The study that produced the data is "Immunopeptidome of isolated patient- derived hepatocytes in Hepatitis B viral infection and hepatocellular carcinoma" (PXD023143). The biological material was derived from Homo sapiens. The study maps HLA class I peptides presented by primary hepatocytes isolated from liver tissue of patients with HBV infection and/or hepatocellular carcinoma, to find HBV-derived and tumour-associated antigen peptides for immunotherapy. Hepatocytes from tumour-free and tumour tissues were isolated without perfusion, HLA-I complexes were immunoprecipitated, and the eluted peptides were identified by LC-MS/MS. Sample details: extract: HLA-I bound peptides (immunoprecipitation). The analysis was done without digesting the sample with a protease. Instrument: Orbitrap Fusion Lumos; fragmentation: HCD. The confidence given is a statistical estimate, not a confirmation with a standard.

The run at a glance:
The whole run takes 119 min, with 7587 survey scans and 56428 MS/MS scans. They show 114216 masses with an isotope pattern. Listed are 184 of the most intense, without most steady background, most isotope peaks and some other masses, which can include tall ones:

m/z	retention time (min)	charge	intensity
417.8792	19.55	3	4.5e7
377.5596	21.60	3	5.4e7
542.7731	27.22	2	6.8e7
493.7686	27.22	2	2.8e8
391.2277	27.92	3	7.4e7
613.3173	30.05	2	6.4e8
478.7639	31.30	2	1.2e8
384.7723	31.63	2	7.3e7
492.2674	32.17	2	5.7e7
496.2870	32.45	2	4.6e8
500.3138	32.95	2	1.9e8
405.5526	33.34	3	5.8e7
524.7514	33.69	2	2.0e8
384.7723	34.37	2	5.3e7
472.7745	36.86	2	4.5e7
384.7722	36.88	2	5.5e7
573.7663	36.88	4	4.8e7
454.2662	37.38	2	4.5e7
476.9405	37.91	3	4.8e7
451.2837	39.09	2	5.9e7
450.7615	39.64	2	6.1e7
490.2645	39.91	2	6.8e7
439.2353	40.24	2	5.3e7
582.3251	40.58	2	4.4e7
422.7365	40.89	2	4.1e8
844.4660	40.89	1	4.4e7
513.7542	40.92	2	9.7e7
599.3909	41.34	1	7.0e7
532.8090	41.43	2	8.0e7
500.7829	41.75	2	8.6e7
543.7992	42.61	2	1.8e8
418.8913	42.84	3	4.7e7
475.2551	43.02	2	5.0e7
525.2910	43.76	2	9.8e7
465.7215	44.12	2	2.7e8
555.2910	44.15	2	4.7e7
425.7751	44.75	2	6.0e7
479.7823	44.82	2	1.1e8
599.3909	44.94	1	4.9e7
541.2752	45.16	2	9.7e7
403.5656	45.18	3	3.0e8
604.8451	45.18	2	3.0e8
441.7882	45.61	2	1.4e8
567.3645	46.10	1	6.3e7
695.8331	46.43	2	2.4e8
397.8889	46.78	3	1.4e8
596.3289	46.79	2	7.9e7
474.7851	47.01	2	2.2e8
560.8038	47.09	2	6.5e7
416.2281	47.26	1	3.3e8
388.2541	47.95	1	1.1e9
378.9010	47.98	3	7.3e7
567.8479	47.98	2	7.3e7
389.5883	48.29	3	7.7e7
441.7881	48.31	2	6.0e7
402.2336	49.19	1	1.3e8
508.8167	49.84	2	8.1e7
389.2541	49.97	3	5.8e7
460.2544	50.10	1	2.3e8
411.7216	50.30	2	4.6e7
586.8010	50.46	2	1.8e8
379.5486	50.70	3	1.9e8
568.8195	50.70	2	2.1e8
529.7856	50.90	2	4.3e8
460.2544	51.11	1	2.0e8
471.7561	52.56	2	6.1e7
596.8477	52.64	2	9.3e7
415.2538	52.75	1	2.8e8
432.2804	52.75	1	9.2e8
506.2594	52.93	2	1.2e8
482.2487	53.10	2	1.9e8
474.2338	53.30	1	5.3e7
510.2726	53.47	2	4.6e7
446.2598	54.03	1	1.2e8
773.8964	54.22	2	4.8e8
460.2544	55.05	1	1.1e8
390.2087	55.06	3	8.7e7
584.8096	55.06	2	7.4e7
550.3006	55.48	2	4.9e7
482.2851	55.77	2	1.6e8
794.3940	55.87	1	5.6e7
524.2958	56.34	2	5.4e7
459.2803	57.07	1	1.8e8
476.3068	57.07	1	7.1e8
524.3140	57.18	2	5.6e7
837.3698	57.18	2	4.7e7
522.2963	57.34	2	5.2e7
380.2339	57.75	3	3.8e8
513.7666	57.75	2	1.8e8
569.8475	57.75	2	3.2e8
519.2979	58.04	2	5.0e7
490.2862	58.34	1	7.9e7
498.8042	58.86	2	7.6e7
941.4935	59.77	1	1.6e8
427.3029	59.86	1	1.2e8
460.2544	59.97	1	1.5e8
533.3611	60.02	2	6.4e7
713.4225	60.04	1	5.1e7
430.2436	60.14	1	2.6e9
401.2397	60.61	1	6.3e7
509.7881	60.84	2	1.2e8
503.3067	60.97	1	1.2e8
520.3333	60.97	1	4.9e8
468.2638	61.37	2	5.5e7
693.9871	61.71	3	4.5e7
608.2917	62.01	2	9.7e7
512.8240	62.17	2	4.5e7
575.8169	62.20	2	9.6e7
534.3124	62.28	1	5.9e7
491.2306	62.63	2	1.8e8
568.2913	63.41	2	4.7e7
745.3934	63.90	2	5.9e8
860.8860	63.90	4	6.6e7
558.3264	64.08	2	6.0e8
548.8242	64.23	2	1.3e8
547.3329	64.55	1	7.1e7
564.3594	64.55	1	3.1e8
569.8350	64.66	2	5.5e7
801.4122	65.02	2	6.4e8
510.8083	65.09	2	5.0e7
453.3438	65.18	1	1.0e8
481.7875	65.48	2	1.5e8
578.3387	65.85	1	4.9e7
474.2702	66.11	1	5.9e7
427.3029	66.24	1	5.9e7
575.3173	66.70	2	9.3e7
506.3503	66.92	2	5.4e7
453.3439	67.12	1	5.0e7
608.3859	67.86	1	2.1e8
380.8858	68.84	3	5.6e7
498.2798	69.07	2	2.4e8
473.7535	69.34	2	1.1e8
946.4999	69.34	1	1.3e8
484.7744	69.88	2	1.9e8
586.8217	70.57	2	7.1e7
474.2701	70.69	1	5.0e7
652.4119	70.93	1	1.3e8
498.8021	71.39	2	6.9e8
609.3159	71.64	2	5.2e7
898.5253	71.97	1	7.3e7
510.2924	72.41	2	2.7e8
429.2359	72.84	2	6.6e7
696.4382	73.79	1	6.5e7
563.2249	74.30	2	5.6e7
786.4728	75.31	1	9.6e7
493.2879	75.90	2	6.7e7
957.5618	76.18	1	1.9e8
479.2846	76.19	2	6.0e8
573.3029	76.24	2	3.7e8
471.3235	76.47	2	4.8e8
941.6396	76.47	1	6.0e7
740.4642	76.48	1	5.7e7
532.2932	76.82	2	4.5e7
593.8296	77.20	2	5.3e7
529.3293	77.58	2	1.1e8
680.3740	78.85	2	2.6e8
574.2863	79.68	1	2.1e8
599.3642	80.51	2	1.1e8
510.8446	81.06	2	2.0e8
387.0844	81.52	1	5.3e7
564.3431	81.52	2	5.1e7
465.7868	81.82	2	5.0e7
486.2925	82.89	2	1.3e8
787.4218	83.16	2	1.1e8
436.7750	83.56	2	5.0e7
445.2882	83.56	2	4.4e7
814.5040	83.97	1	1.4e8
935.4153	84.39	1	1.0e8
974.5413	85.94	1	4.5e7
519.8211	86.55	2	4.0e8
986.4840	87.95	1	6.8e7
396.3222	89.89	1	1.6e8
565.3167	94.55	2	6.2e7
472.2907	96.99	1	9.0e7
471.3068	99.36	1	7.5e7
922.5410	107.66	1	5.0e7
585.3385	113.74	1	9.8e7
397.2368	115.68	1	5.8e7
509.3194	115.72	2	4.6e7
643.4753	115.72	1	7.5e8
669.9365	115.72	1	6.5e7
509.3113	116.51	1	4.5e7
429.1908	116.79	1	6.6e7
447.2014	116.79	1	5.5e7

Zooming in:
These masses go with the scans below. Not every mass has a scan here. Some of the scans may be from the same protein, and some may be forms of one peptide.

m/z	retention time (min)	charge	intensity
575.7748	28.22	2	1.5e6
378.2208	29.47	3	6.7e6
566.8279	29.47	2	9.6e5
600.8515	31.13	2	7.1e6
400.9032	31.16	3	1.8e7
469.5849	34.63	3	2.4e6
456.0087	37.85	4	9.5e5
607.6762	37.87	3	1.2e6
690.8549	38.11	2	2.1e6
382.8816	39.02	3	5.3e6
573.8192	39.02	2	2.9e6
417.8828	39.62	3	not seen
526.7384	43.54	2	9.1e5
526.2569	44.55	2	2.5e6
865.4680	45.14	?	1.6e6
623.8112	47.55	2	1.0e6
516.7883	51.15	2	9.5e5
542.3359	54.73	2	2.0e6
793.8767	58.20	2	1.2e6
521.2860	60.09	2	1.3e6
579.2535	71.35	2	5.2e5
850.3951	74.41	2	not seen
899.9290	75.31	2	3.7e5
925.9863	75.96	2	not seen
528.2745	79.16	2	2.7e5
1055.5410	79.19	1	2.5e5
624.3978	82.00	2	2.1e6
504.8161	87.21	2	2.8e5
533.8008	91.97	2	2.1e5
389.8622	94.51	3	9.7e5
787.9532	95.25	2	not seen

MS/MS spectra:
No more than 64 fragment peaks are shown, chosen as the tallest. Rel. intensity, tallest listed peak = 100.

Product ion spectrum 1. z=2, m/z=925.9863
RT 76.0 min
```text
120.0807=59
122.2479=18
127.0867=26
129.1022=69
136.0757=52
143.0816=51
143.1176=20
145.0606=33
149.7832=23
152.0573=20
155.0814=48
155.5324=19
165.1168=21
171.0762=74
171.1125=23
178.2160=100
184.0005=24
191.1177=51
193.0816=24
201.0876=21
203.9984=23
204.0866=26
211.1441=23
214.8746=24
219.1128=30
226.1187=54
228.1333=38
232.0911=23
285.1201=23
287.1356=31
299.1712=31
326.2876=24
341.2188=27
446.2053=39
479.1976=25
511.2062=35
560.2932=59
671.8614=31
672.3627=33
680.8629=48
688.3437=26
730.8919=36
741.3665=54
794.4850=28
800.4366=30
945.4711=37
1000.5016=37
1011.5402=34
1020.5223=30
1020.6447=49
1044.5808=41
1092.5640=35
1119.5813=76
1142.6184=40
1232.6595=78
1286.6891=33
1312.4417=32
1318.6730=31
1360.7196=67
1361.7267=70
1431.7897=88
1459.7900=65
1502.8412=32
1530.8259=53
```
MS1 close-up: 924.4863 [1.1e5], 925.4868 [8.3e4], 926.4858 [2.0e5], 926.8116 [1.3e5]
Candidate peptides:
1. AFTGSTEIGRVIQVAAGSS - very high, 99%
From: Aldehyde dehydrogenase, mitochondrial (ALDH2, P05091)
Interpreted peaks:
120.0807,Imm-F
191.1177,a2
193.0816,y2
219.1128,b2
232.0911,y3-H2O
287.1356,internal AAGS
299.1712,internal QVA
341.2188,internal VIQ
446.2053,b5-H2O
560.2932,b11 2+
671.8614,b13-H2O 2+
672.3627,b13-H2O 2+ isotope
680.8629,b13 2+
1044.5808,y11
1119.5813,b11
1232.6595,b12
1360.7196,b13
1361.7267,b13 isotope
1431.7897,a14
1459.7900,b14
1502.8412,a15
1530.8259,b15

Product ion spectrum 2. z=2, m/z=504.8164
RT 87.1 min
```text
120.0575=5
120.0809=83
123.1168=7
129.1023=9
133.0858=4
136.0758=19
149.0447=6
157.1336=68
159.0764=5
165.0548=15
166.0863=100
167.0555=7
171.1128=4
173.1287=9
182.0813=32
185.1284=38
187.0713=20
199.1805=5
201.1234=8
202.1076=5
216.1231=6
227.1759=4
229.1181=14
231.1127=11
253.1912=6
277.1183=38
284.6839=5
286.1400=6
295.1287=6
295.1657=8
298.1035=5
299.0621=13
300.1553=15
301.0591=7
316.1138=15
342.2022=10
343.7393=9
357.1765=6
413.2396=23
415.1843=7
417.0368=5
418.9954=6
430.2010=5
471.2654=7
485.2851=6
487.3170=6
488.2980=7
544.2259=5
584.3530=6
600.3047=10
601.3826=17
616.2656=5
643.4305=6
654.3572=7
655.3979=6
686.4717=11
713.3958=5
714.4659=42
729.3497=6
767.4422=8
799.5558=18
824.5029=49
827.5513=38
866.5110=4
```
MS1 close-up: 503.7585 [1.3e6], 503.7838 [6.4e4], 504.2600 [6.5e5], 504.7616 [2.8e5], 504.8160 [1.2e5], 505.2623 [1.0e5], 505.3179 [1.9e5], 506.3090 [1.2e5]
Candidate peptides:
1. AIFRILLY - very high, 99%
From: Lipopolysaccharide-responsive and beige-like anchor protein (LRBA, P50851)
Interpreted peaks:
120.0809,Imm-F
136.0758,Imm-Y
157.1336,a2
182.0813,y1
185.1284,b2
199.1805,internal IL-CO
227.1759,internal IL
295.1657,y2
488.2980,b4
584.3530,b5-NH3
601.3826,b5
686.4717,a6
714.4659,b6
799.5558,a7
824.5029,y6
827.5513,b7

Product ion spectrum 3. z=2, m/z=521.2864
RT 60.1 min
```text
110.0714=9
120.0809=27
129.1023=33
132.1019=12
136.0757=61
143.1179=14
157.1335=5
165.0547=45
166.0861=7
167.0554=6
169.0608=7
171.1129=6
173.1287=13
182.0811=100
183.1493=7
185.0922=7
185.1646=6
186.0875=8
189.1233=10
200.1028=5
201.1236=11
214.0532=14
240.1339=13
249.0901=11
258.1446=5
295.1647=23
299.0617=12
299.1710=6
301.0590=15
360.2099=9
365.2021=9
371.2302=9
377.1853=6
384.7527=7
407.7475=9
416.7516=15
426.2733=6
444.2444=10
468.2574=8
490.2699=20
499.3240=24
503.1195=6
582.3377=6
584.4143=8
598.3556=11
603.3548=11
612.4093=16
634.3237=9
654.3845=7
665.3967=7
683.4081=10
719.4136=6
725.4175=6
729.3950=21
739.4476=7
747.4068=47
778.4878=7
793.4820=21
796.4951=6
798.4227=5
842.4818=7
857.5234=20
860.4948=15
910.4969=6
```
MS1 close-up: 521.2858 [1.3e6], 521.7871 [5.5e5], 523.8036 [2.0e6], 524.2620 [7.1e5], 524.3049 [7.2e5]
Candidate peptides:
1. TM[Oxidation]KILGSLY - very high, 99%
From: RNA polymerase-associated protein CTR9 homolog (CTR9, Q6PD62)
Interpreted peaks:
136.0757,Imm-Y
143.1179,internal LG-CO
171.1129,internal LG
173.1287,internal SL-CO
182.0811,y1
185.0922,b2-CH4SO
201.1236,internal SL
240.1339,internal LGS-H2O
249.0901,b2
258.1446,internal LGS
295.1647,y2
365.2021,b7-H2O 2+
371.2302,internal ILGS
377.1853,b3
426.2733,b4-CH4SO
490.2699,b4
603.3548,b5
683.4081,b7-CH4SO
719.4136,a7
729.3950,b7-H2O
747.4068,b7
793.4820,y7
796.4951,b8-CH4SO
842.4818,b8-H2O
860.4948,b8

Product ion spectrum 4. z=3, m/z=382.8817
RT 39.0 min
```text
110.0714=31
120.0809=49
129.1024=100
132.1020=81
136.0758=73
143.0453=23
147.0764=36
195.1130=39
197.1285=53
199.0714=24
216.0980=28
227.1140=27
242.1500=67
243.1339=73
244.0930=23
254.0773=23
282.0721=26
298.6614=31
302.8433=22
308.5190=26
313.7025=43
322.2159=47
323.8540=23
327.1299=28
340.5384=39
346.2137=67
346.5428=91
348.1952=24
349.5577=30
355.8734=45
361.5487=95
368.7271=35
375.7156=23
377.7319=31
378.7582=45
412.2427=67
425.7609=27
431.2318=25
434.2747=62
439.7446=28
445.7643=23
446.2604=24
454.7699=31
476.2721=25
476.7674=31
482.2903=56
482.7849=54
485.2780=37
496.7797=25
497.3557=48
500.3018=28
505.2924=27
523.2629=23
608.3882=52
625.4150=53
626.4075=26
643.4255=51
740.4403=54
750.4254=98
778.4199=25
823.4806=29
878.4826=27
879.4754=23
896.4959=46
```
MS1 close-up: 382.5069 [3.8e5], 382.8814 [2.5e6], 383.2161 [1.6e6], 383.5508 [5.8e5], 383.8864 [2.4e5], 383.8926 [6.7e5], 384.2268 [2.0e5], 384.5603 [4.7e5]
Candidate peptides:
1. M[Oxidation]DQIRVKQL - high, 85%
From: SAM and SH3 domain-containing protein 1 (SASH1, O94885)
Interpreted peaks:
132.1020,y1
199.0714,b2-CH4SO
242.1500,y2-H2O
243.1339,y2-NH3
313.7025,y5-NH3 2+
322.2159,y5 2+
327.1299,b3-CH4SO
361.5487,precursor-CH4SO 3+
378.7582,y6 2+
434.2747,y7-NH3 2+
500.3018,y8 2+
643.4255,y5
823.4806,b7-CH4SO

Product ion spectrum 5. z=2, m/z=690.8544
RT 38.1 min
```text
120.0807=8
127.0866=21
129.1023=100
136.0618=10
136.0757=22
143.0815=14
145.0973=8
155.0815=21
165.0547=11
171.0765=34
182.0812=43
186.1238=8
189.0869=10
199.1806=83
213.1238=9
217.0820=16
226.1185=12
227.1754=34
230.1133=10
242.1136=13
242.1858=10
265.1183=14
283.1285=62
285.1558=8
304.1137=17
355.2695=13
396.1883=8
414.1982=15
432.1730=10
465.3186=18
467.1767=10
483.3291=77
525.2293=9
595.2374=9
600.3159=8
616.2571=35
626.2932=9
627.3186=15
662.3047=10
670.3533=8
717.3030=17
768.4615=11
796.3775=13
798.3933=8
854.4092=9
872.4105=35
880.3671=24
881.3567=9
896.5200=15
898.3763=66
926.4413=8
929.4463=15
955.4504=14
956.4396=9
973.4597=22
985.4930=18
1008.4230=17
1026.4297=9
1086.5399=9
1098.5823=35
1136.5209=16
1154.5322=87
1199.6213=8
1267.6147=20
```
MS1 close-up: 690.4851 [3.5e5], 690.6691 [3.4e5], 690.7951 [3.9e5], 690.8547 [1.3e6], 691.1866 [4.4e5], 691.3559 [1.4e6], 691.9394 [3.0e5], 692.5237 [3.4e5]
Candidate peptides:
1. ILKQPSTQSDTY - very high, 99%
From: RNA polymerase-associated protein CTR9 homolog (CTR9, Q6PD62)
Interpreted peaks:
136.0757,Imm-Y
171.0765,internal ST-H2O
182.0812,y1
189.0869,internal ST
199.1806,a2
217.0820,internal DT
226.1185,internal QP
227.1754,b2
230.1133,internal TQ
242.1858,internal LK
265.1183,y2-H2O
283.1285,y2
304.1137,internal SDT
355.2695,b3
414.1982,internal QPST
432.1730,internal TQSD
465.3186,b4-H2O
467.1767,y4-H2O
483.3291,b4
595.2374,y5-H2O
600.3159,b11 2+
616.2571,internal PSTQSD
768.4615,b7
880.3671,y8-H2O
881.3567,y8-NH3
896.5200,b8
898.3763,y8
1008.4230,y9-H2O
1026.4297,y9
1098.5823,b10
1136.5209,y10-H2O
1154.5322,y10
1199.6213,b11
1267.6147,y11

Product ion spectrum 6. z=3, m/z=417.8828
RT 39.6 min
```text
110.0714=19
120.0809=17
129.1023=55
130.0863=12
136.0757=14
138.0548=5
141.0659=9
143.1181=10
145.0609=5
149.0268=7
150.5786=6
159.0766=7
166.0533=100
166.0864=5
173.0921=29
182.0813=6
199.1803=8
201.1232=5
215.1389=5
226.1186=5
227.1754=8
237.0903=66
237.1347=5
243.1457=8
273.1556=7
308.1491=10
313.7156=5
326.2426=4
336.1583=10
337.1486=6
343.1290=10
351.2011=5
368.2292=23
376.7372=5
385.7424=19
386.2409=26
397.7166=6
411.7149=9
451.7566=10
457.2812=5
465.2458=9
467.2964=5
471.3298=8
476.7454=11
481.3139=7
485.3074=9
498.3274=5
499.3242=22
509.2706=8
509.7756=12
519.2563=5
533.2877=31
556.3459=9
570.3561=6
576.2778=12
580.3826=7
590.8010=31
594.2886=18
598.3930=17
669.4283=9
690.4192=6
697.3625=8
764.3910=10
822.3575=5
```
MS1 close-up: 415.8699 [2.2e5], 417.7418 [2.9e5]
Candidate peptides:
1. ADLIERDRTY - high, 90%
From: Aldehyde dehydrogenase, mitochondrial (ALDH2, P05091)
Interpreted peaks:
136.0757,Imm-Y
159.0766,a2
182.0813,y1
476.7454,y7 2+
533.2877,y8 2+
590.8010,y9 2+

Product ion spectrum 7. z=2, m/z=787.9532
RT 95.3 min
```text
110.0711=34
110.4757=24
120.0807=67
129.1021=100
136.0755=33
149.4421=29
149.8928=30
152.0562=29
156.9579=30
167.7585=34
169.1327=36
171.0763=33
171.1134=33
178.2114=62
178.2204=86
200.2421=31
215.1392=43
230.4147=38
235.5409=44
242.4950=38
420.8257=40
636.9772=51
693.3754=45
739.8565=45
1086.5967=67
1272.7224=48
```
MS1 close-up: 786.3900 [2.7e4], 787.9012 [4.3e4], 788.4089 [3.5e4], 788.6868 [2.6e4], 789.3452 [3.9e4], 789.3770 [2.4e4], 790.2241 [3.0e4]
Candidate peptides: unknown

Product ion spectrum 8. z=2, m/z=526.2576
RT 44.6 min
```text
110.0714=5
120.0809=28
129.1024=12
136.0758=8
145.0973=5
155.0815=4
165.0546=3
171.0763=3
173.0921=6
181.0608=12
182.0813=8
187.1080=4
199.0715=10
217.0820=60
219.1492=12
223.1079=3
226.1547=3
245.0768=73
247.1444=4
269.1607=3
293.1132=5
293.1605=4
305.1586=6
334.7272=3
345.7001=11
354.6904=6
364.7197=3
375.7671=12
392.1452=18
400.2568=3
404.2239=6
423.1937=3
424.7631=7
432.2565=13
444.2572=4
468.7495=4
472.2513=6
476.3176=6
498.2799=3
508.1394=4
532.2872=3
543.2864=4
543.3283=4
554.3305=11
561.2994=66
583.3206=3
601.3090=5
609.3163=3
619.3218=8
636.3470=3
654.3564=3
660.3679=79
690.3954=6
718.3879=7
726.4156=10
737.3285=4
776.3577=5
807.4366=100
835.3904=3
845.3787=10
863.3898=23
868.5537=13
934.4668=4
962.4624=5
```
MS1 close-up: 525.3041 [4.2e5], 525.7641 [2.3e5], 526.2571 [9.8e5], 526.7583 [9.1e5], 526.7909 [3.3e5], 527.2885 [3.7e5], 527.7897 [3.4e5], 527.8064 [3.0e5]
Candidate peptides:
1. DEFVERSVA - very high, 99%
From: Aldehyde dehydrogenase, mitochondrial (ALDH2, P05091)
Interpreted peaks:
120.0809,Imm-F
187.1080,internal SV
217.0820,a2
219.1492,internal FV-CO
245.0768,b2
247.1444,internal FV
392.1452,b3
404.2239,y7 2+
423.1937,b7-H2O 2+
432.2565,y4
472.2513,internal VERS
532.2872,internal FVER
543.2864,y5-H2O
561.2994,y5
660.3679,y6
776.3577,b6
807.4366,y7
835.3904,a7
845.3787,b7-H2O
863.3898,b7
934.4668,a8
962.4624,b8

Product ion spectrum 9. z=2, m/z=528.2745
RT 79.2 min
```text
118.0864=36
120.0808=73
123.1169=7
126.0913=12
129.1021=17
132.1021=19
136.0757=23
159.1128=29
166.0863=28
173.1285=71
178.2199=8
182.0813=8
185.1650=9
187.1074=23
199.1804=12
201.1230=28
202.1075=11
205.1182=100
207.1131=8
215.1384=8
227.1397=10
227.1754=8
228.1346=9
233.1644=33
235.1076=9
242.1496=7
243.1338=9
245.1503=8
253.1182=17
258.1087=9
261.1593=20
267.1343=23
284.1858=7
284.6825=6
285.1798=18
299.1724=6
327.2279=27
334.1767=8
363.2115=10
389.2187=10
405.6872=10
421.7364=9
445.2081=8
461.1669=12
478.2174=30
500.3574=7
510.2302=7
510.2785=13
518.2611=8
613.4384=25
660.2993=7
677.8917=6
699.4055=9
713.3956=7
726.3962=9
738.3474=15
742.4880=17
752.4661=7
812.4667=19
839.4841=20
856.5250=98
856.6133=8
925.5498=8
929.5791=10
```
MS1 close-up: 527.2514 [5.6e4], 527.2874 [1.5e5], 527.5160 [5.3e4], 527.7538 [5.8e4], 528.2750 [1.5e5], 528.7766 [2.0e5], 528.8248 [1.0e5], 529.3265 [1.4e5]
Candidate peptides:
1. FLQEYGLSV - very high, 99%
From: NEDD8-activating enzyme E1 regulatory subunit (NAE1, Q13564)
Interpreted peaks:
118.0864,y1
120.0808,Imm-F
136.0757,Imm-Y
187.1074,y2-H2O
205.1182,y2
233.1644,a2
261.1593,b2
334.1767,internal YGL
389.2187,b3
518.2611,b4
738.3474,b6

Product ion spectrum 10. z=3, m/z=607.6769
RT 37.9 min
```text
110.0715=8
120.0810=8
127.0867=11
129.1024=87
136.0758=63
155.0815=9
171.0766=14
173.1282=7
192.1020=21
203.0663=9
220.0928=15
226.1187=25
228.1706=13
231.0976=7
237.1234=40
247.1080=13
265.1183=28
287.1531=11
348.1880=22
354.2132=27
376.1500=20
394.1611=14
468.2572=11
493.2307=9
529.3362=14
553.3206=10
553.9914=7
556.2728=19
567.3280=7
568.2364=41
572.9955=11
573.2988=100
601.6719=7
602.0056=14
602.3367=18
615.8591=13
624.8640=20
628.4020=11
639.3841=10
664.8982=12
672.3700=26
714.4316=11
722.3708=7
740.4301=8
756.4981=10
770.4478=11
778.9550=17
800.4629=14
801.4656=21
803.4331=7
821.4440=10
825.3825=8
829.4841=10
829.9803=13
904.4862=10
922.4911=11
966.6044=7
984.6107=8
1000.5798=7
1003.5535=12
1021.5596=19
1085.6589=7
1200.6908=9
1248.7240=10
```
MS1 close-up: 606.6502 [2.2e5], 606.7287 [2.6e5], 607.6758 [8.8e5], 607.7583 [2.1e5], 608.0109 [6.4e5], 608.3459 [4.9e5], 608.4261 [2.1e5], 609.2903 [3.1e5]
Candidate peptides:
1. YTEVKTVTVKVPQKNS - very high, 99%
From: Aldehyde dehydrogenase, mitochondrial (ALDH2, P05091)
Interpreted peaks:
136.0758,Imm-Y
203.0663,y2-NH3
220.0928,y2
226.1187,internal PQ
228.1706,internal VK
231.0976,internal TE
237.1234,a2
247.1080,b2-H2O
265.1183,b2
287.1531,y5 2+
348.1880,y3
354.2132,internal PQK
376.1500,b3-H2O
394.1611,b3
468.2572,internal PQKN
493.2307,b4
553.3206,y15 3+
556.2728,y5-NH3
573.2988,y5
601.6719,precursor-H2O 3+
602.0056,precursor-NH3 3+
602.3367,precursor-NH3 3+ isotope
615.8591,b11-H2O 2+
624.8640,b11 2+
664.8982,y12 2+
672.3700,y6
714.4316,y13 2+
722.3708,b6
770.4478,y14-NH3 2+
778.9550,y14 2+
800.4629,y7
801.4656,b14 2+
803.4331,b7-H2O
821.4440,b7
829.4841,y15 2+
829.9803,y15 2+ isotope
904.4862,b8-H2O
922.4911,b8
1000.5798,y9
1003.5535,b9-H2O
1021.5596,b9
1200.6908,y11
1248.7240,b11

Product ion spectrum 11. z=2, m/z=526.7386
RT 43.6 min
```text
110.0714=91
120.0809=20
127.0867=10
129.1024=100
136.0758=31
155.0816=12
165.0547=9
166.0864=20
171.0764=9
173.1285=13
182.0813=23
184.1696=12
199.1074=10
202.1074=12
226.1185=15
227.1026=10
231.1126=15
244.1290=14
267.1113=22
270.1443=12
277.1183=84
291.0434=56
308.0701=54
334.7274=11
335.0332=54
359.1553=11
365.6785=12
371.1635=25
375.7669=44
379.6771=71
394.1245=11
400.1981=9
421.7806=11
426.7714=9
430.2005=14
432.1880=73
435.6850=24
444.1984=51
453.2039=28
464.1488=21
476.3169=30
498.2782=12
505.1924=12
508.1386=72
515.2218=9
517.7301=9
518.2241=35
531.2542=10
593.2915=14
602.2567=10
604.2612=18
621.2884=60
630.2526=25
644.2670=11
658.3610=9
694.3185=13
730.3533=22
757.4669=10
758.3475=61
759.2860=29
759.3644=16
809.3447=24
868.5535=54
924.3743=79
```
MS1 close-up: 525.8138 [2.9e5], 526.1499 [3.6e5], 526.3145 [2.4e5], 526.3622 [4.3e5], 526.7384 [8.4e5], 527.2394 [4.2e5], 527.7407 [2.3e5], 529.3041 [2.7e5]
Candidate peptides:
1. KDDYVHEF - very high, 99%
From: NEDD8-activating enzyme E1 regulatory subunit (NAE1, Q13564)
Interpreted peaks:
110.0714,Imm-H
120.0809,Imm-F
136.0758,Imm-Y
166.0864,y1
226.1185,b2-H2O
227.1026,b2-NH3
244.1290,b2
267.1113,internal HE
277.1183,y2-H2O
359.1553,b3
371.1635,b6-NH3 2+
379.6771,b6 2+
394.1245,internal DDY
400.1981,internal YVH
432.1880,y3
435.6850,b7-NH3 2+
444.1984,b7 2+
505.1924,b4-NH3
515.2218,internal DYVH
517.7301,precursor-H2O 2+
518.2241,precursor-NH3 2+
531.2542,y4
593.2915,a5
604.2612,b5-NH3
621.2884,b5
694.3185,y5
730.3533,a6
758.3475,b6
809.3447,y6
924.3743,y7

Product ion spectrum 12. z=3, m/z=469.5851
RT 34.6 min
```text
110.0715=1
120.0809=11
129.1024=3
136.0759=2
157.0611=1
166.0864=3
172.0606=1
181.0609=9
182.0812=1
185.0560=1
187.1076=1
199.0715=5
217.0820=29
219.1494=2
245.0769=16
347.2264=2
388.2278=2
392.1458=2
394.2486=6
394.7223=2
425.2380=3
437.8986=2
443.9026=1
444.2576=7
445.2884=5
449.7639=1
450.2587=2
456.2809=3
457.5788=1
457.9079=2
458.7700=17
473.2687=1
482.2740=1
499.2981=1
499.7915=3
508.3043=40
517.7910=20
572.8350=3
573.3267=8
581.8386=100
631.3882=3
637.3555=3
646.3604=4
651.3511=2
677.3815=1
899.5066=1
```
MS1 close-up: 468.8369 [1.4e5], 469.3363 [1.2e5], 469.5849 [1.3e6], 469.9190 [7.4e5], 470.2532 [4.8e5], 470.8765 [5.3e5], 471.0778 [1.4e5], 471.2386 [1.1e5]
Compared with scan 8, the neutral mass is about 355.23 Da heavier. Shared peaks include scan 8's b2 and b3. Shifted by that mass, divided by the ion's charge: that scan's y7 2+ to 581.8386 (y10 2+ here).
Candidate peptides:
1. DEFVERSVARAK - very high, 99%
From: Aldehyde dehydrogenase, mitochondrial (ALDH2, P05091)
Interpreted peaks:
120.0809,Imm-F
129.1024,y1-H2O
187.1076,internal SV
217.0820,a2
245.0769,b2
388.2278,y10 3+
392.1458,b3
394.2486,y7 2+
445.2884,y4
449.7639,y8-H2O 2+
450.2587,y8-NH3 2+
458.7700,y8 2+
499.2981,y9-H2O 2+
499.7915,y9-NH3 2+
508.3043,y9 2+
572.8350,y10-H2O 2+
573.3267,y10-NH3 2+
581.8386,y10 2+
631.3882,y6
637.3555,y11-H2O 2+
646.3604,y11 2+
899.5066,y8-NH3

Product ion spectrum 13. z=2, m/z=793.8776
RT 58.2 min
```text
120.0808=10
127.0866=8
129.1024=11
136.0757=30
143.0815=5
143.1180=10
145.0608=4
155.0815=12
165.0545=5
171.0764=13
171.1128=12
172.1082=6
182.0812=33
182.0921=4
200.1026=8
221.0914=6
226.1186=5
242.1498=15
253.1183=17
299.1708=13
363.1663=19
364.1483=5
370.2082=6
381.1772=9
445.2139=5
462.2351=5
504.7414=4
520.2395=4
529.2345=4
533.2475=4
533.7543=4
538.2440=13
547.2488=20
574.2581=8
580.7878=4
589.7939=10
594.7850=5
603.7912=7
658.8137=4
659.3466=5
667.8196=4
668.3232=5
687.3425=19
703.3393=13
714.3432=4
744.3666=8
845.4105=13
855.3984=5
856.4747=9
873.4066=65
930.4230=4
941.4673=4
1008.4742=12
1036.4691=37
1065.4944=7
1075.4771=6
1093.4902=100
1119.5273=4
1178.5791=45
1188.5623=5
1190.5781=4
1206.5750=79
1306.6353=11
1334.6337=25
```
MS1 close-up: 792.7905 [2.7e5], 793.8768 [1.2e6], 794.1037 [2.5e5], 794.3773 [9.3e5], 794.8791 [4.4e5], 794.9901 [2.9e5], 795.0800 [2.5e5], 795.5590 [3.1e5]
Candidate peptides:
1. SGSGRELGEYGLQAY - very high, 99%
From: Aldehyde dehydrogenase, mitochondrial (ALDH2, P05091)
Interpreted peaks:
136.0757,Imm-Y
143.1180,internal LG-CO
145.0608,b2
171.1128,internal LG
172.1082,internal QA-CO
182.0812,y1
200.1026,internal QA
221.0914,internal YG
242.1498,internal LQ
253.1183,y2
299.1708,internal GLQ
363.1663,y3-H2O
364.1483,y3-NH3
370.2082,internal GLQA
381.1772,y3
445.2139,b5
462.2351,internal YGLQ
538.2440,b11-H2O 2+
547.2488,b11 2+
574.2581,b6
594.7850,b12-H2O 2+
603.7912,b12 2+
658.8137,b13-H2O 2+
659.3466,a7
667.8196,b13 2+
668.3232,b13 2+ isotope
687.3425,b7
703.3393,b14 2+
714.3432,y6
744.3666,b8
845.4105,a9
855.3984,b9-H2O
873.4066,b9
1008.4742,a10
1036.4691,b10
1065.4944,a11
1075.4771,b11-H2O
1093.4902,b11
1178.5791,a12
1188.5623,b12-H2O
1206.5750,b12
1306.6353,a13
1334.6337,b13

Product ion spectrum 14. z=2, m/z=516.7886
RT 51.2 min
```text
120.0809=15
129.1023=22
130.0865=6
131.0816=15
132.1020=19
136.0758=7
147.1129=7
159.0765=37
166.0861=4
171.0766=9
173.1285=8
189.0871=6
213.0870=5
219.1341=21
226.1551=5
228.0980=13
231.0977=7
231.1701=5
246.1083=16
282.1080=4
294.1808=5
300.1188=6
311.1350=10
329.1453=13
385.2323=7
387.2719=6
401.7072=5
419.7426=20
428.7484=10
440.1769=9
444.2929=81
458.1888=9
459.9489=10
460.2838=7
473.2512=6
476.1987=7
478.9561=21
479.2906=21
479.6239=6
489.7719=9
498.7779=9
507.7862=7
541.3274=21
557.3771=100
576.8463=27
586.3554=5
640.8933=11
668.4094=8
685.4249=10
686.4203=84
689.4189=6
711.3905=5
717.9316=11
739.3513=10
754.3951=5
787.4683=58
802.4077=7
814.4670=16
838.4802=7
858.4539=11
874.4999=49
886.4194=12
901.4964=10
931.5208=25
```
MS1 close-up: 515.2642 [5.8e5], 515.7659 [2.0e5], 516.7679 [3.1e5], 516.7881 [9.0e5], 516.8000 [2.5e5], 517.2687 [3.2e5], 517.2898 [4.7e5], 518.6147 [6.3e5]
Candidate peptides:
1. TGSTEIGRVI - very high, 99%
From: Aldehyde dehydrogenase, mitochondrial (ALDH2, P05091)
Interpreted peaks:
131.0816,a2
132.1020,y1
159.0765,b2
171.0766,internal ST-H2O
189.0871,internal ST
213.0870,internal TE-H2O
228.0980,b3-H2O
231.0977,internal TE
231.1701,y2
246.1083,b3
329.1453,b4-H2O
385.2323,y7-H2O 2+
387.2719,y3
401.7072,b8 2+
428.7484,y8-H2O 2+
444.2929,y4
458.1888,b5-H2O
476.1987,b5
507.7862,precursor-H2O 2+
557.3771,y5
668.4094,y6-H2O
686.4203,y6
787.4683,y7
802.4077,b8
874.4999,y8
931.5208,y9

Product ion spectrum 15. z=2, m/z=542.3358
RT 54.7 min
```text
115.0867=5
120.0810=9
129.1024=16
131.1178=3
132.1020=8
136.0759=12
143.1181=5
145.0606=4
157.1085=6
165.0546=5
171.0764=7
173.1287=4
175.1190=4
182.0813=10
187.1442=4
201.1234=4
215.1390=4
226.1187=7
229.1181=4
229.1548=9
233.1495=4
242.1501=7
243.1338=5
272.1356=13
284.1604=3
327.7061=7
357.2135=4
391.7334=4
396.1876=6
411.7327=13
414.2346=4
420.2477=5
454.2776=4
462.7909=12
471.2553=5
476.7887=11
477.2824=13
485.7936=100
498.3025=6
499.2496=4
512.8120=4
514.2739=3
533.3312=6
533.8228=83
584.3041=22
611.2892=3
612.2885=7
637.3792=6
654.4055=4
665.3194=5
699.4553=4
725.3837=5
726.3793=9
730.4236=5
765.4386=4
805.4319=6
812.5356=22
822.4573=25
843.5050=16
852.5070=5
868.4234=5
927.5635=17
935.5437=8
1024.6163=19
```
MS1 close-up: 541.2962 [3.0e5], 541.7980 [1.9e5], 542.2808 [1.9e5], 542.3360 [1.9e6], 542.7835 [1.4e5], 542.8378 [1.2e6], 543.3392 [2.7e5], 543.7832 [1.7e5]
Candidate peptides:
1. RDLIRQGIL - very high, 99%
From: NEDD8-activating enzyme E1 regulatory subunit (NAE1, Q13564)
Interpreted peaks:
132.1020,y1
272.1356,b2
327.7061,b5 2+
391.7334,b6 2+
411.7327,b7-NH3 2+
420.2477,b7 2+
476.7887,b8 2+
498.3025,b4
533.3312,precursor-H2O 2+
533.8228,precursor-NH3 2+
637.3792,b5-NH3
654.4055,b5
699.4553,y6
765.4386,b6-NH3
812.5356,y7
822.4573,b7-NH3
927.5635,y8
935.5437,b8-NH3

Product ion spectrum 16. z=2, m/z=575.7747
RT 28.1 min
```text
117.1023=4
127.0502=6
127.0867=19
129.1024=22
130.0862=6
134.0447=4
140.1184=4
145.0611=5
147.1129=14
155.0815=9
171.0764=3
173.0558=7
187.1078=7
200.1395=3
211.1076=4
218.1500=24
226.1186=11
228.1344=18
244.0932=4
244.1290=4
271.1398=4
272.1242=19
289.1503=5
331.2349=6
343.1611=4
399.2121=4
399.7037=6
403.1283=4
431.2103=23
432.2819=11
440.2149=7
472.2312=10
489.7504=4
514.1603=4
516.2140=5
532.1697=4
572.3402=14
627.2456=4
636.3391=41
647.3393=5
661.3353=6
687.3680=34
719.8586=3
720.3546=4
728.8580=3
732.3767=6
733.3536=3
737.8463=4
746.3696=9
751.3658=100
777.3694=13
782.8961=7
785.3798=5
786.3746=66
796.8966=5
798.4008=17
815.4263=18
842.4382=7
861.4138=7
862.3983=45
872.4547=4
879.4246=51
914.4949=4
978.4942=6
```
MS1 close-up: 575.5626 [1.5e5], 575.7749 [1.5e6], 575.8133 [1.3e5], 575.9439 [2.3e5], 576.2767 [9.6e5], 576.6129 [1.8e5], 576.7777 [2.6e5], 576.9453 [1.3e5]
Candidate peptides:
1. GDVQDGM[Oxidation]TIAK - very high, 99%
From: Aldehyde dehydrogenase, mitochondrial (ALDH2, P05091)
Interpreted peaks:
129.1024,y1-H2O
130.0862,y1-NH3
145.0611,a2
147.1129,y1
173.0558,b2
200.1395,y2-H2O
218.1500,y2
228.1344,internal VQ
244.0932,internal QD
244.1290,a3
272.1242,b3
331.2349,y3
343.1611,internal DVQ
431.2103,y8-H2O 2+
432.2819,y4
440.2149,y8 2+
489.7504,y9 2+
572.3402,y6-CH4SO
636.3391,y6
687.3680,y7-CH4SO
733.3536,y7-H2O
751.3658,y7
815.4263,y8-CH4SO
861.4138,y8-H2O
862.3983,y8-NH3
879.4246,y8
914.4949,y9-CH4SO
978.4942,y9

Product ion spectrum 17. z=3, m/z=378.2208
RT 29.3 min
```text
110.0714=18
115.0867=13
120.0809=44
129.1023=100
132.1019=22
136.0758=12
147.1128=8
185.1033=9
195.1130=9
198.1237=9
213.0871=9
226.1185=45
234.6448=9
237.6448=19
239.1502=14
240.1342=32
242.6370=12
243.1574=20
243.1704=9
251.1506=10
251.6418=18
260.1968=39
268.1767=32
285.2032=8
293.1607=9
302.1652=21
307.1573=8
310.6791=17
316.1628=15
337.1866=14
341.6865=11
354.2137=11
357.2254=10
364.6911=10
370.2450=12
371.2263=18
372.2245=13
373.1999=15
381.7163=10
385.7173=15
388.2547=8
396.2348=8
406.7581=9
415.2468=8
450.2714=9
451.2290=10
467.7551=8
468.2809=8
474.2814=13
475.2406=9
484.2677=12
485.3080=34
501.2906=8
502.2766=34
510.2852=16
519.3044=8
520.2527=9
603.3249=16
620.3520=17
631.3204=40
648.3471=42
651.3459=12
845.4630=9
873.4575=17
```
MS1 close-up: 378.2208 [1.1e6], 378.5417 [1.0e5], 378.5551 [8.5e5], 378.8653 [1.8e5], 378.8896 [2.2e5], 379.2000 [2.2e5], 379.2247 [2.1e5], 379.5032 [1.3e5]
Candidate peptides:
1. KRFSEPQKL - very high, 99%
From: SAM and SH3 domain-containing protein 1 (SASH1, O94885)
Interpreted peaks:
120.0809,Imm-F
132.1019,y1
198.1237,internal PQ-CO
226.1185,internal PQ
234.6448,y4-NH3 2+
243.1574,y4 2+
243.1704,y2-NH3
251.1506,b4-H2O 2+
251.6418,b4-NH3 2+
260.1968,y2
268.1767,b2-NH3
285.2032,b2
316.1628,b5-NH3 2+
354.2137,internal PQK
364.6911,b6-NH3 2+
370.2450,y3-H2O
371.2263,y3-NH3
373.1999,b6 2+
388.2547,y3
415.2468,b3-NH3
468.2809,y4-NH3
485.3080,y4
501.2906,b4-H2O
502.2766,b4-NH3
519.3044,b4
520.2527,internal RFSE
620.3520,a5
631.3204,b5-NH3
648.3471,b5
845.4630,a7
873.4575,b7

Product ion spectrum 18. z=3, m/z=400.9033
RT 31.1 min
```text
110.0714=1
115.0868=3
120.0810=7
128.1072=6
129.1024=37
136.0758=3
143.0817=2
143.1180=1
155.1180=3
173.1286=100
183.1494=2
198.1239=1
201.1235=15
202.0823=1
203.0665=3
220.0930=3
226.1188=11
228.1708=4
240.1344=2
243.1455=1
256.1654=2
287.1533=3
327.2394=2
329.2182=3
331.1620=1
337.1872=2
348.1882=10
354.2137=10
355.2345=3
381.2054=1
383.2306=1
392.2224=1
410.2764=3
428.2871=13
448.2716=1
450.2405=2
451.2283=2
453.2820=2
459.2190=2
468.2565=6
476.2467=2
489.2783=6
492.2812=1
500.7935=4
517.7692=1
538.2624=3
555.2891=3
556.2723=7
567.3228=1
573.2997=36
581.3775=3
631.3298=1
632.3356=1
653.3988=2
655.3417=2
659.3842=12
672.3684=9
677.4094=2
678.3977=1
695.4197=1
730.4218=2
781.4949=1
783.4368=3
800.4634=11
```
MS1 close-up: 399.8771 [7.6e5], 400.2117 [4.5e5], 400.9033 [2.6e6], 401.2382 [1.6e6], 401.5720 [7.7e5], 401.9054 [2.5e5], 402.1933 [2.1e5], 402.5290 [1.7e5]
Against scan 10, this peptide measures about 620.32 Da lighter. Recurring here: that scan's y2, y3, y5, y5 2+, y6 and y7. Shifted by that mass: that scan's b7 to 201.1235 (b2 here).
Candidate peptides:
1. TVTVKVPQKNS - very high, 99%
From: Aldehyde dehydrogenase, mitochondrial (ALDH2, P05091)
Interpreted peaks:
173.1286,a2
198.1239,internal PQ-CO
201.1235,b2
202.0823,y2-H2O
203.0665,y2-NH3
220.0930,y2
226.1188,internal PQ
228.1708,internal VK
243.1455,internal KN
256.1654,b5-H2O 2+
287.1533,y5 2+
327.2394,internal VKV
329.2182,internal TVK
331.1620,y3-NH3
348.1882,y3
354.2137,internal PQK
383.2306,b4-H2O
392.2224,y7-NH3 2+
428.2871,internal VTVK
453.2820,internal KVPQ
459.2190,y4-NH3
468.2565,internal PQKN
476.2467,y4
492.2812,y9-NH3 2+
500.7935,y9 2+
555.2891,y5-H2O
556.2723,y5-NH3
573.2997,y5
655.3417,y6-NH3
672.3684,y6
783.4368,y7-NH3
800.4634,y7

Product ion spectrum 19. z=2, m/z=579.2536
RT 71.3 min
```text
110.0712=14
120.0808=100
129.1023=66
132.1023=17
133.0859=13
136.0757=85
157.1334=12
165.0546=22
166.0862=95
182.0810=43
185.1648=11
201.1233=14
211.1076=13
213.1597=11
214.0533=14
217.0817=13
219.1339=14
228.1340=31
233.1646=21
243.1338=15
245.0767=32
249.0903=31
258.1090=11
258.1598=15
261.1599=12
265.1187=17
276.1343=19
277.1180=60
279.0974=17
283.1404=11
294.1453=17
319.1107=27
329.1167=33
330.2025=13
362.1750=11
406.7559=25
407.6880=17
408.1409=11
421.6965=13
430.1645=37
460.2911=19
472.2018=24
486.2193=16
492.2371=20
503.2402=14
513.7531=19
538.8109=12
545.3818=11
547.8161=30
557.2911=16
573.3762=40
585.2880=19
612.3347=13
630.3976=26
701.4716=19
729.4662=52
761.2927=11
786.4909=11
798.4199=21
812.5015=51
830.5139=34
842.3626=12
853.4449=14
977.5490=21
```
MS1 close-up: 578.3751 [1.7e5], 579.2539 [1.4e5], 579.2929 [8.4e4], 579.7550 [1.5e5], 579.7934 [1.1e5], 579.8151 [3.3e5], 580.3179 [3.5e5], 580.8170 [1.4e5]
Candidate peptides:
1. VQEDIYDEF - very high, 98%
From: Aldehyde dehydrogenase, mitochondrial (ALDH2, P05091)
Interpreted peaks:
120.0808,Imm-F
136.0757,Imm-Y
166.0862,y1
211.1076,b2-NH3
228.1340,b2
277.1180,y2-H2O
408.1409,internal YDE
472.2018,b4
486.2193,internal QEDI
557.2911,a5
585.2880,b5
Probably mixed in: KLFALGVTM[Oxidation]Y [z=2] - y1 182.0810, y2 329.1167, y3 430.1645, b4 460.2911, b5 573.3762, b6 630.3976, b7 729.4662, b8 830.5139, b9 977.5490

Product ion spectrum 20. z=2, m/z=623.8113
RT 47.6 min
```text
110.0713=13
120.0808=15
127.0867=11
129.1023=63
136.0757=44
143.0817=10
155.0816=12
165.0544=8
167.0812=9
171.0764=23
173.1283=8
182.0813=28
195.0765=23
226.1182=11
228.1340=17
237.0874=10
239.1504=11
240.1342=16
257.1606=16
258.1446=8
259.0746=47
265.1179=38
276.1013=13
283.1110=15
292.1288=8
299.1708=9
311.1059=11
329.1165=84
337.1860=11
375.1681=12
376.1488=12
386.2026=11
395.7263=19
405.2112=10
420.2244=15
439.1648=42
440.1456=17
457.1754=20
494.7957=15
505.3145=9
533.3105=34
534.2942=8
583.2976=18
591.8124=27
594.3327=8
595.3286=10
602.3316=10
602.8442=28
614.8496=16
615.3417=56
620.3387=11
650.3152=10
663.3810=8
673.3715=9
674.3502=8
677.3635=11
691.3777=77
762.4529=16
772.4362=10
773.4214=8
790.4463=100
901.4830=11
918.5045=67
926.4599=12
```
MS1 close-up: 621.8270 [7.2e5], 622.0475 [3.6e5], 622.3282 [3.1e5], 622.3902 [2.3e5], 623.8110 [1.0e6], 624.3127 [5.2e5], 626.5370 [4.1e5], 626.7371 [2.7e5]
Candidate peptides:
1. KQYISAVQM[Oxidation]Y - very high, 99%
From: RNA polymerase-associated protein CTR9 homolog (CTR9, Q6PD62)
Interpreted peaks:
136.0757,Imm-Y
182.0813,y1
228.1340,internal VQ
239.1504,b2-H2O
240.1342,b2-NH3
257.1606,b2
258.1446,internal SAV
265.1179,y2-CH4SO
276.1013,internal QM[Oxidation]
292.1288,internal QY
299.1708,internal AVQ
311.1059,y2-H2O
329.1165,y2
337.1860,b6-H2O 2+
375.1681,internal VQM[Oxidation]
386.2026,internal SAVQ
395.7263,b7 2+
405.2112,internal QYI
420.2244,b3
439.1648,y3-H2O
440.1456,y3-NH3
457.1754,y3
505.3145,a4
533.3105,b4
591.8124,precursor-CH4SO 2+
602.3316,b5-H2O
620.3387,b5
650.3152,y6-CH4SO
663.3810,a6
673.3715,b6-H2O
674.3502,b6-NH3
691.3777,b6
762.4529,a7
772.4362,b7-H2O
773.4214,b7-NH3
790.4463,b7
901.4830,b8-NH3
918.5045,b8
926.4599,y8-CH4SO

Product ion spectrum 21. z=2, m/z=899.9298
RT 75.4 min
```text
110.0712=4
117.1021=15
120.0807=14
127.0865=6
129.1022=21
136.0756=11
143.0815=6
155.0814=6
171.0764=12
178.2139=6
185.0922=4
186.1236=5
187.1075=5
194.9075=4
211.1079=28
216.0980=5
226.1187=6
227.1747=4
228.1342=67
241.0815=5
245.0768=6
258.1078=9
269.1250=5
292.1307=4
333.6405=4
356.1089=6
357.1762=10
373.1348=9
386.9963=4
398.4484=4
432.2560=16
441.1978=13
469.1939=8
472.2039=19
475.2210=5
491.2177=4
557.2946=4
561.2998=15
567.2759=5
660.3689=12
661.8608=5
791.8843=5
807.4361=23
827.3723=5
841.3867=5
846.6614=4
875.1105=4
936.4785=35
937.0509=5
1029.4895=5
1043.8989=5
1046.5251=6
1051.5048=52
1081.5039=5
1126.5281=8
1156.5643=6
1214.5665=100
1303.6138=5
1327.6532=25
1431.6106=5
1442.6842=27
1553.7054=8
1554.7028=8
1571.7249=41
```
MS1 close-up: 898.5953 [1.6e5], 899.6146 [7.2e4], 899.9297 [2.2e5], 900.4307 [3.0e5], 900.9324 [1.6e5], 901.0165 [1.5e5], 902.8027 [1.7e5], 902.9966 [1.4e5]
Compared with scan 19, this peptide measures about 641.35 Da heavier. Recurring here: scan 19's b2 and b4. Moved by the same mass: scan 19's y1 to 807.4361 (y7 here).
Candidate peptides:
1. VQEDIYDEFVERSVA - very high, 99%
From: Aldehyde dehydrogenase, mitochondrial (ALDH2, P05091)
Interpreted peaks:
120.0807,Imm-F
136.0756,Imm-Y
187.1075,internal SV
211.1079,b2-NH3
228.1342,b2
245.0768,internal ED
258.1078,internal QE
357.1762,b3
373.1348,internal QED
432.2560,y4
472.2039,b4
561.2998,y5
567.2759,b5-H2O
660.3689,y6
807.4361,y7
841.3867,y14-H2O 2+
936.4785,y8
1051.5048,y9
1214.5665,y10
1327.6532,y11
1442.6842,y12
1553.7054,y13-H2O
1554.7028,y13-NH3
1571.7249,y13

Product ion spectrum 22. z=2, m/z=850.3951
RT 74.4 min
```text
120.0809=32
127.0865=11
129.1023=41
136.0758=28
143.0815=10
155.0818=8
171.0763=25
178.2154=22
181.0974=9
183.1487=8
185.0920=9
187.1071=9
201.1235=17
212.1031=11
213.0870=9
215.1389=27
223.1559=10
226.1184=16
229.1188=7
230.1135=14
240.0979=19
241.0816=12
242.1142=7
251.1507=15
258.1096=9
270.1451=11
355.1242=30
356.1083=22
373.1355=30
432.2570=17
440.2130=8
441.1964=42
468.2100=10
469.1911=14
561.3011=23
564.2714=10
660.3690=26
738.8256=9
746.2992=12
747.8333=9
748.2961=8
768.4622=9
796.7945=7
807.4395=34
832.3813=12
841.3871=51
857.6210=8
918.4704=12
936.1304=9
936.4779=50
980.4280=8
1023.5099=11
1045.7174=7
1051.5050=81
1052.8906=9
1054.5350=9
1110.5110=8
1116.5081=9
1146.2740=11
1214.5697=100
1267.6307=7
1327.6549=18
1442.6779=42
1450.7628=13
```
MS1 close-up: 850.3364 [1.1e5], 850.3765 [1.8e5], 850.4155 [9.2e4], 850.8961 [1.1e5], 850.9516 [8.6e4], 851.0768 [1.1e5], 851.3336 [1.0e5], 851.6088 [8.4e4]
Compared with scan 21, the neutral mass is about 99.07 Da lighter. Recurring here: scan 21's y5, y6, y7, y8, y9, y10, y11 and y12. Moved by the same mass: that scan's b3 to 258.1096 (b2 here), b4 to 373.1355 (b3 here).
Candidate peptides:
1. QEDIYDEFVERSVA - very high, 99%
From: Aldehyde dehydrogenase, mitochondrial (ALDH2, P05091)
Interpreted peaks:
120.0809,Imm-F
136.0758,Imm-Y
187.1071,internal SV
201.1235,internal DI-CO
229.1188,internal DI
230.1135,a2
240.0979,b2-H2O
241.0816,b2-NH3
258.1096,b2
355.1242,b3-H2O
356.1083,b3-NH3
373.1355,b3
432.2570,y4
468.2100,b4-H2O
469.1911,b4-NH3
561.3011,y5
660.3690,y6
746.2992,b6-H2O
807.4395,y7
841.3871,precursor-H2O 2+
918.4704,y8-H2O
936.4779,y8
1051.5050,y9
1214.5697,y10
1327.6549,y11
1442.6779,y12

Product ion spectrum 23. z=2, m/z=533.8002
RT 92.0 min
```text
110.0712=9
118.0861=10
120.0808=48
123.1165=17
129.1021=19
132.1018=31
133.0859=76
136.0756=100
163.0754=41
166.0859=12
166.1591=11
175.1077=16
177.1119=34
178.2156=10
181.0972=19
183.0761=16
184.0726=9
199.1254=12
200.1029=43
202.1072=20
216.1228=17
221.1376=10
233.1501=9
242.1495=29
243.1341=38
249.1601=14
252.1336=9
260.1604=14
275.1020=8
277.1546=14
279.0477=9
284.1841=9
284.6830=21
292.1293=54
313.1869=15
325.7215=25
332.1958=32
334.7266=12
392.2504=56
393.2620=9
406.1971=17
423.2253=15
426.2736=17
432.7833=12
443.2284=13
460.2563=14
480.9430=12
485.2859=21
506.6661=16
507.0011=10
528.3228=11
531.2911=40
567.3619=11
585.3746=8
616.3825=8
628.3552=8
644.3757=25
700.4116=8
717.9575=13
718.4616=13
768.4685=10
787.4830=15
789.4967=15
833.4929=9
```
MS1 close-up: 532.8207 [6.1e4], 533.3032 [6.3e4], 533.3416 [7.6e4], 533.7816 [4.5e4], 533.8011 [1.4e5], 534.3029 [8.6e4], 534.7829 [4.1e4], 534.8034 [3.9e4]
Candidate peptides:
1. AQIFAIYQL - very high, 99%
From: Lipopolysaccharide-responsive and beige-like anchor protein (LRBA, P50851)
Interpreted peaks:
120.0808,Imm-F
132.1018,y1
136.0756,Imm-Y
183.0761,b2-NH3
200.1029,b2
242.1495,y2-H2O
243.1341,y2-NH3
260.1604,y2
313.1869,b3
332.1958,internal IFA
406.1971,y3-NH3
423.2253,y3
443.2284,b4-NH3
460.2563,b4
531.2911,b5
616.3825,a6
644.3757,b6

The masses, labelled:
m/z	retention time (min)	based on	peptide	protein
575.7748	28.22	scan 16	GDVQDGM[Oxidation]TIAK	ALDH2
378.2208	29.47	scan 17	KRFSEPQKL	SASH1
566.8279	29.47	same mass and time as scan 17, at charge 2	KRFSEPQKL	SASH1
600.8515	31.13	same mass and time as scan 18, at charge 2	TVTVKVPQKNS	ALDH2
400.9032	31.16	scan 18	TVTVKVPQKNS	ALDH2
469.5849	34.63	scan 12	DEFVERSVARAK	ALDH2
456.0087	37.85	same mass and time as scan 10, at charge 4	YTEVKTVTVKVPQKNS	ALDH2
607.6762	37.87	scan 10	YTEVKTVTVKVPQKNS	ALDH2
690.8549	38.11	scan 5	ILKQPSTQSDTY	CTR9
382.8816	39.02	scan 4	M[Oxidation]DQIRVKQL	SASH1
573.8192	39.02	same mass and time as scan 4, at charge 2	M[Oxidation]DQIRVKQL	SASH1
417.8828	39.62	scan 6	ADLIERDRTY	ALDH2
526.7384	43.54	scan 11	KDDYVHEF	NAE1
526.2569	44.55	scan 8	DEFVERSVA	ALDH2
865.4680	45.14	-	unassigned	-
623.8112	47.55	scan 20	KQYISAVQM[Oxidation]Y	CTR9
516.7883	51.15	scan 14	TGSTEIGRVI	ALDH2
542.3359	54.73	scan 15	RDLIRQGIL	NAE1
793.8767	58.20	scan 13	SGSGRELGEYGLQAY	ALDH2
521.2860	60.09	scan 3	TM[Oxidation]KILGSLY	CTR9
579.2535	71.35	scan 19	VQEDIYDEF	ALDH2
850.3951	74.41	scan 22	QEDIYDEFVERSVA	ALDH2
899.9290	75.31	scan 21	VQEDIYDEFVERSVA	ALDH2
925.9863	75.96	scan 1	AFTGSTEIGRVIQVAAGSS	ALDH2
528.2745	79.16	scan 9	FLQEYGLSV	NAE1
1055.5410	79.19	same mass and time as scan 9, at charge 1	FLQEYGLSV	NAE1
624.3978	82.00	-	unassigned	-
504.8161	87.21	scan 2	AIFRILLY	LRBA
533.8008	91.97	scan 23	AQIFAIYQL	LRBA
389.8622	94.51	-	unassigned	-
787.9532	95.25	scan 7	unassigned	-

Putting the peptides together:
- Scans 1, 6, 8, 10, 12, 13, 14, 16, 18, 19, 21 and 22: 12 peptides of Aldehyde dehydrogenase, mitochondrial (ALDH2, P05091). These scans cover residues 109-118, 259-277, 327-344, 404-414 and 488-517 of its 517 residues.
- Scans 2 and 23: 2 peptides of Lipopolysaccharide-responsive and beige-like anchor protein (LRBA, P50851). These scans cover residues 374-382 and 892-899 of its 2863 residues.
- Scans 3, 5 and 20: 3 peptides of RNA polymerase-associated protein CTR9 homolog (CTR9, Q6PD62). These scans cover residues 377-385, 591-602 and 695-704 of its 1173 residues.
- Scans 4 and 17: 2 peptides of SAM and SH3 domain-containing protein 1 (SASH1, O94885). These scans cover residues 898-906 and 1145-1153 of its 1247 residues.
- Scans 9, 11 and 15: 3 peptides of NEDD8-activating enzyme E1 regulatory subunit (NAE1, Q13564). These scans cover residues 244-252, 464-472 and 475-482 of its 534 residues.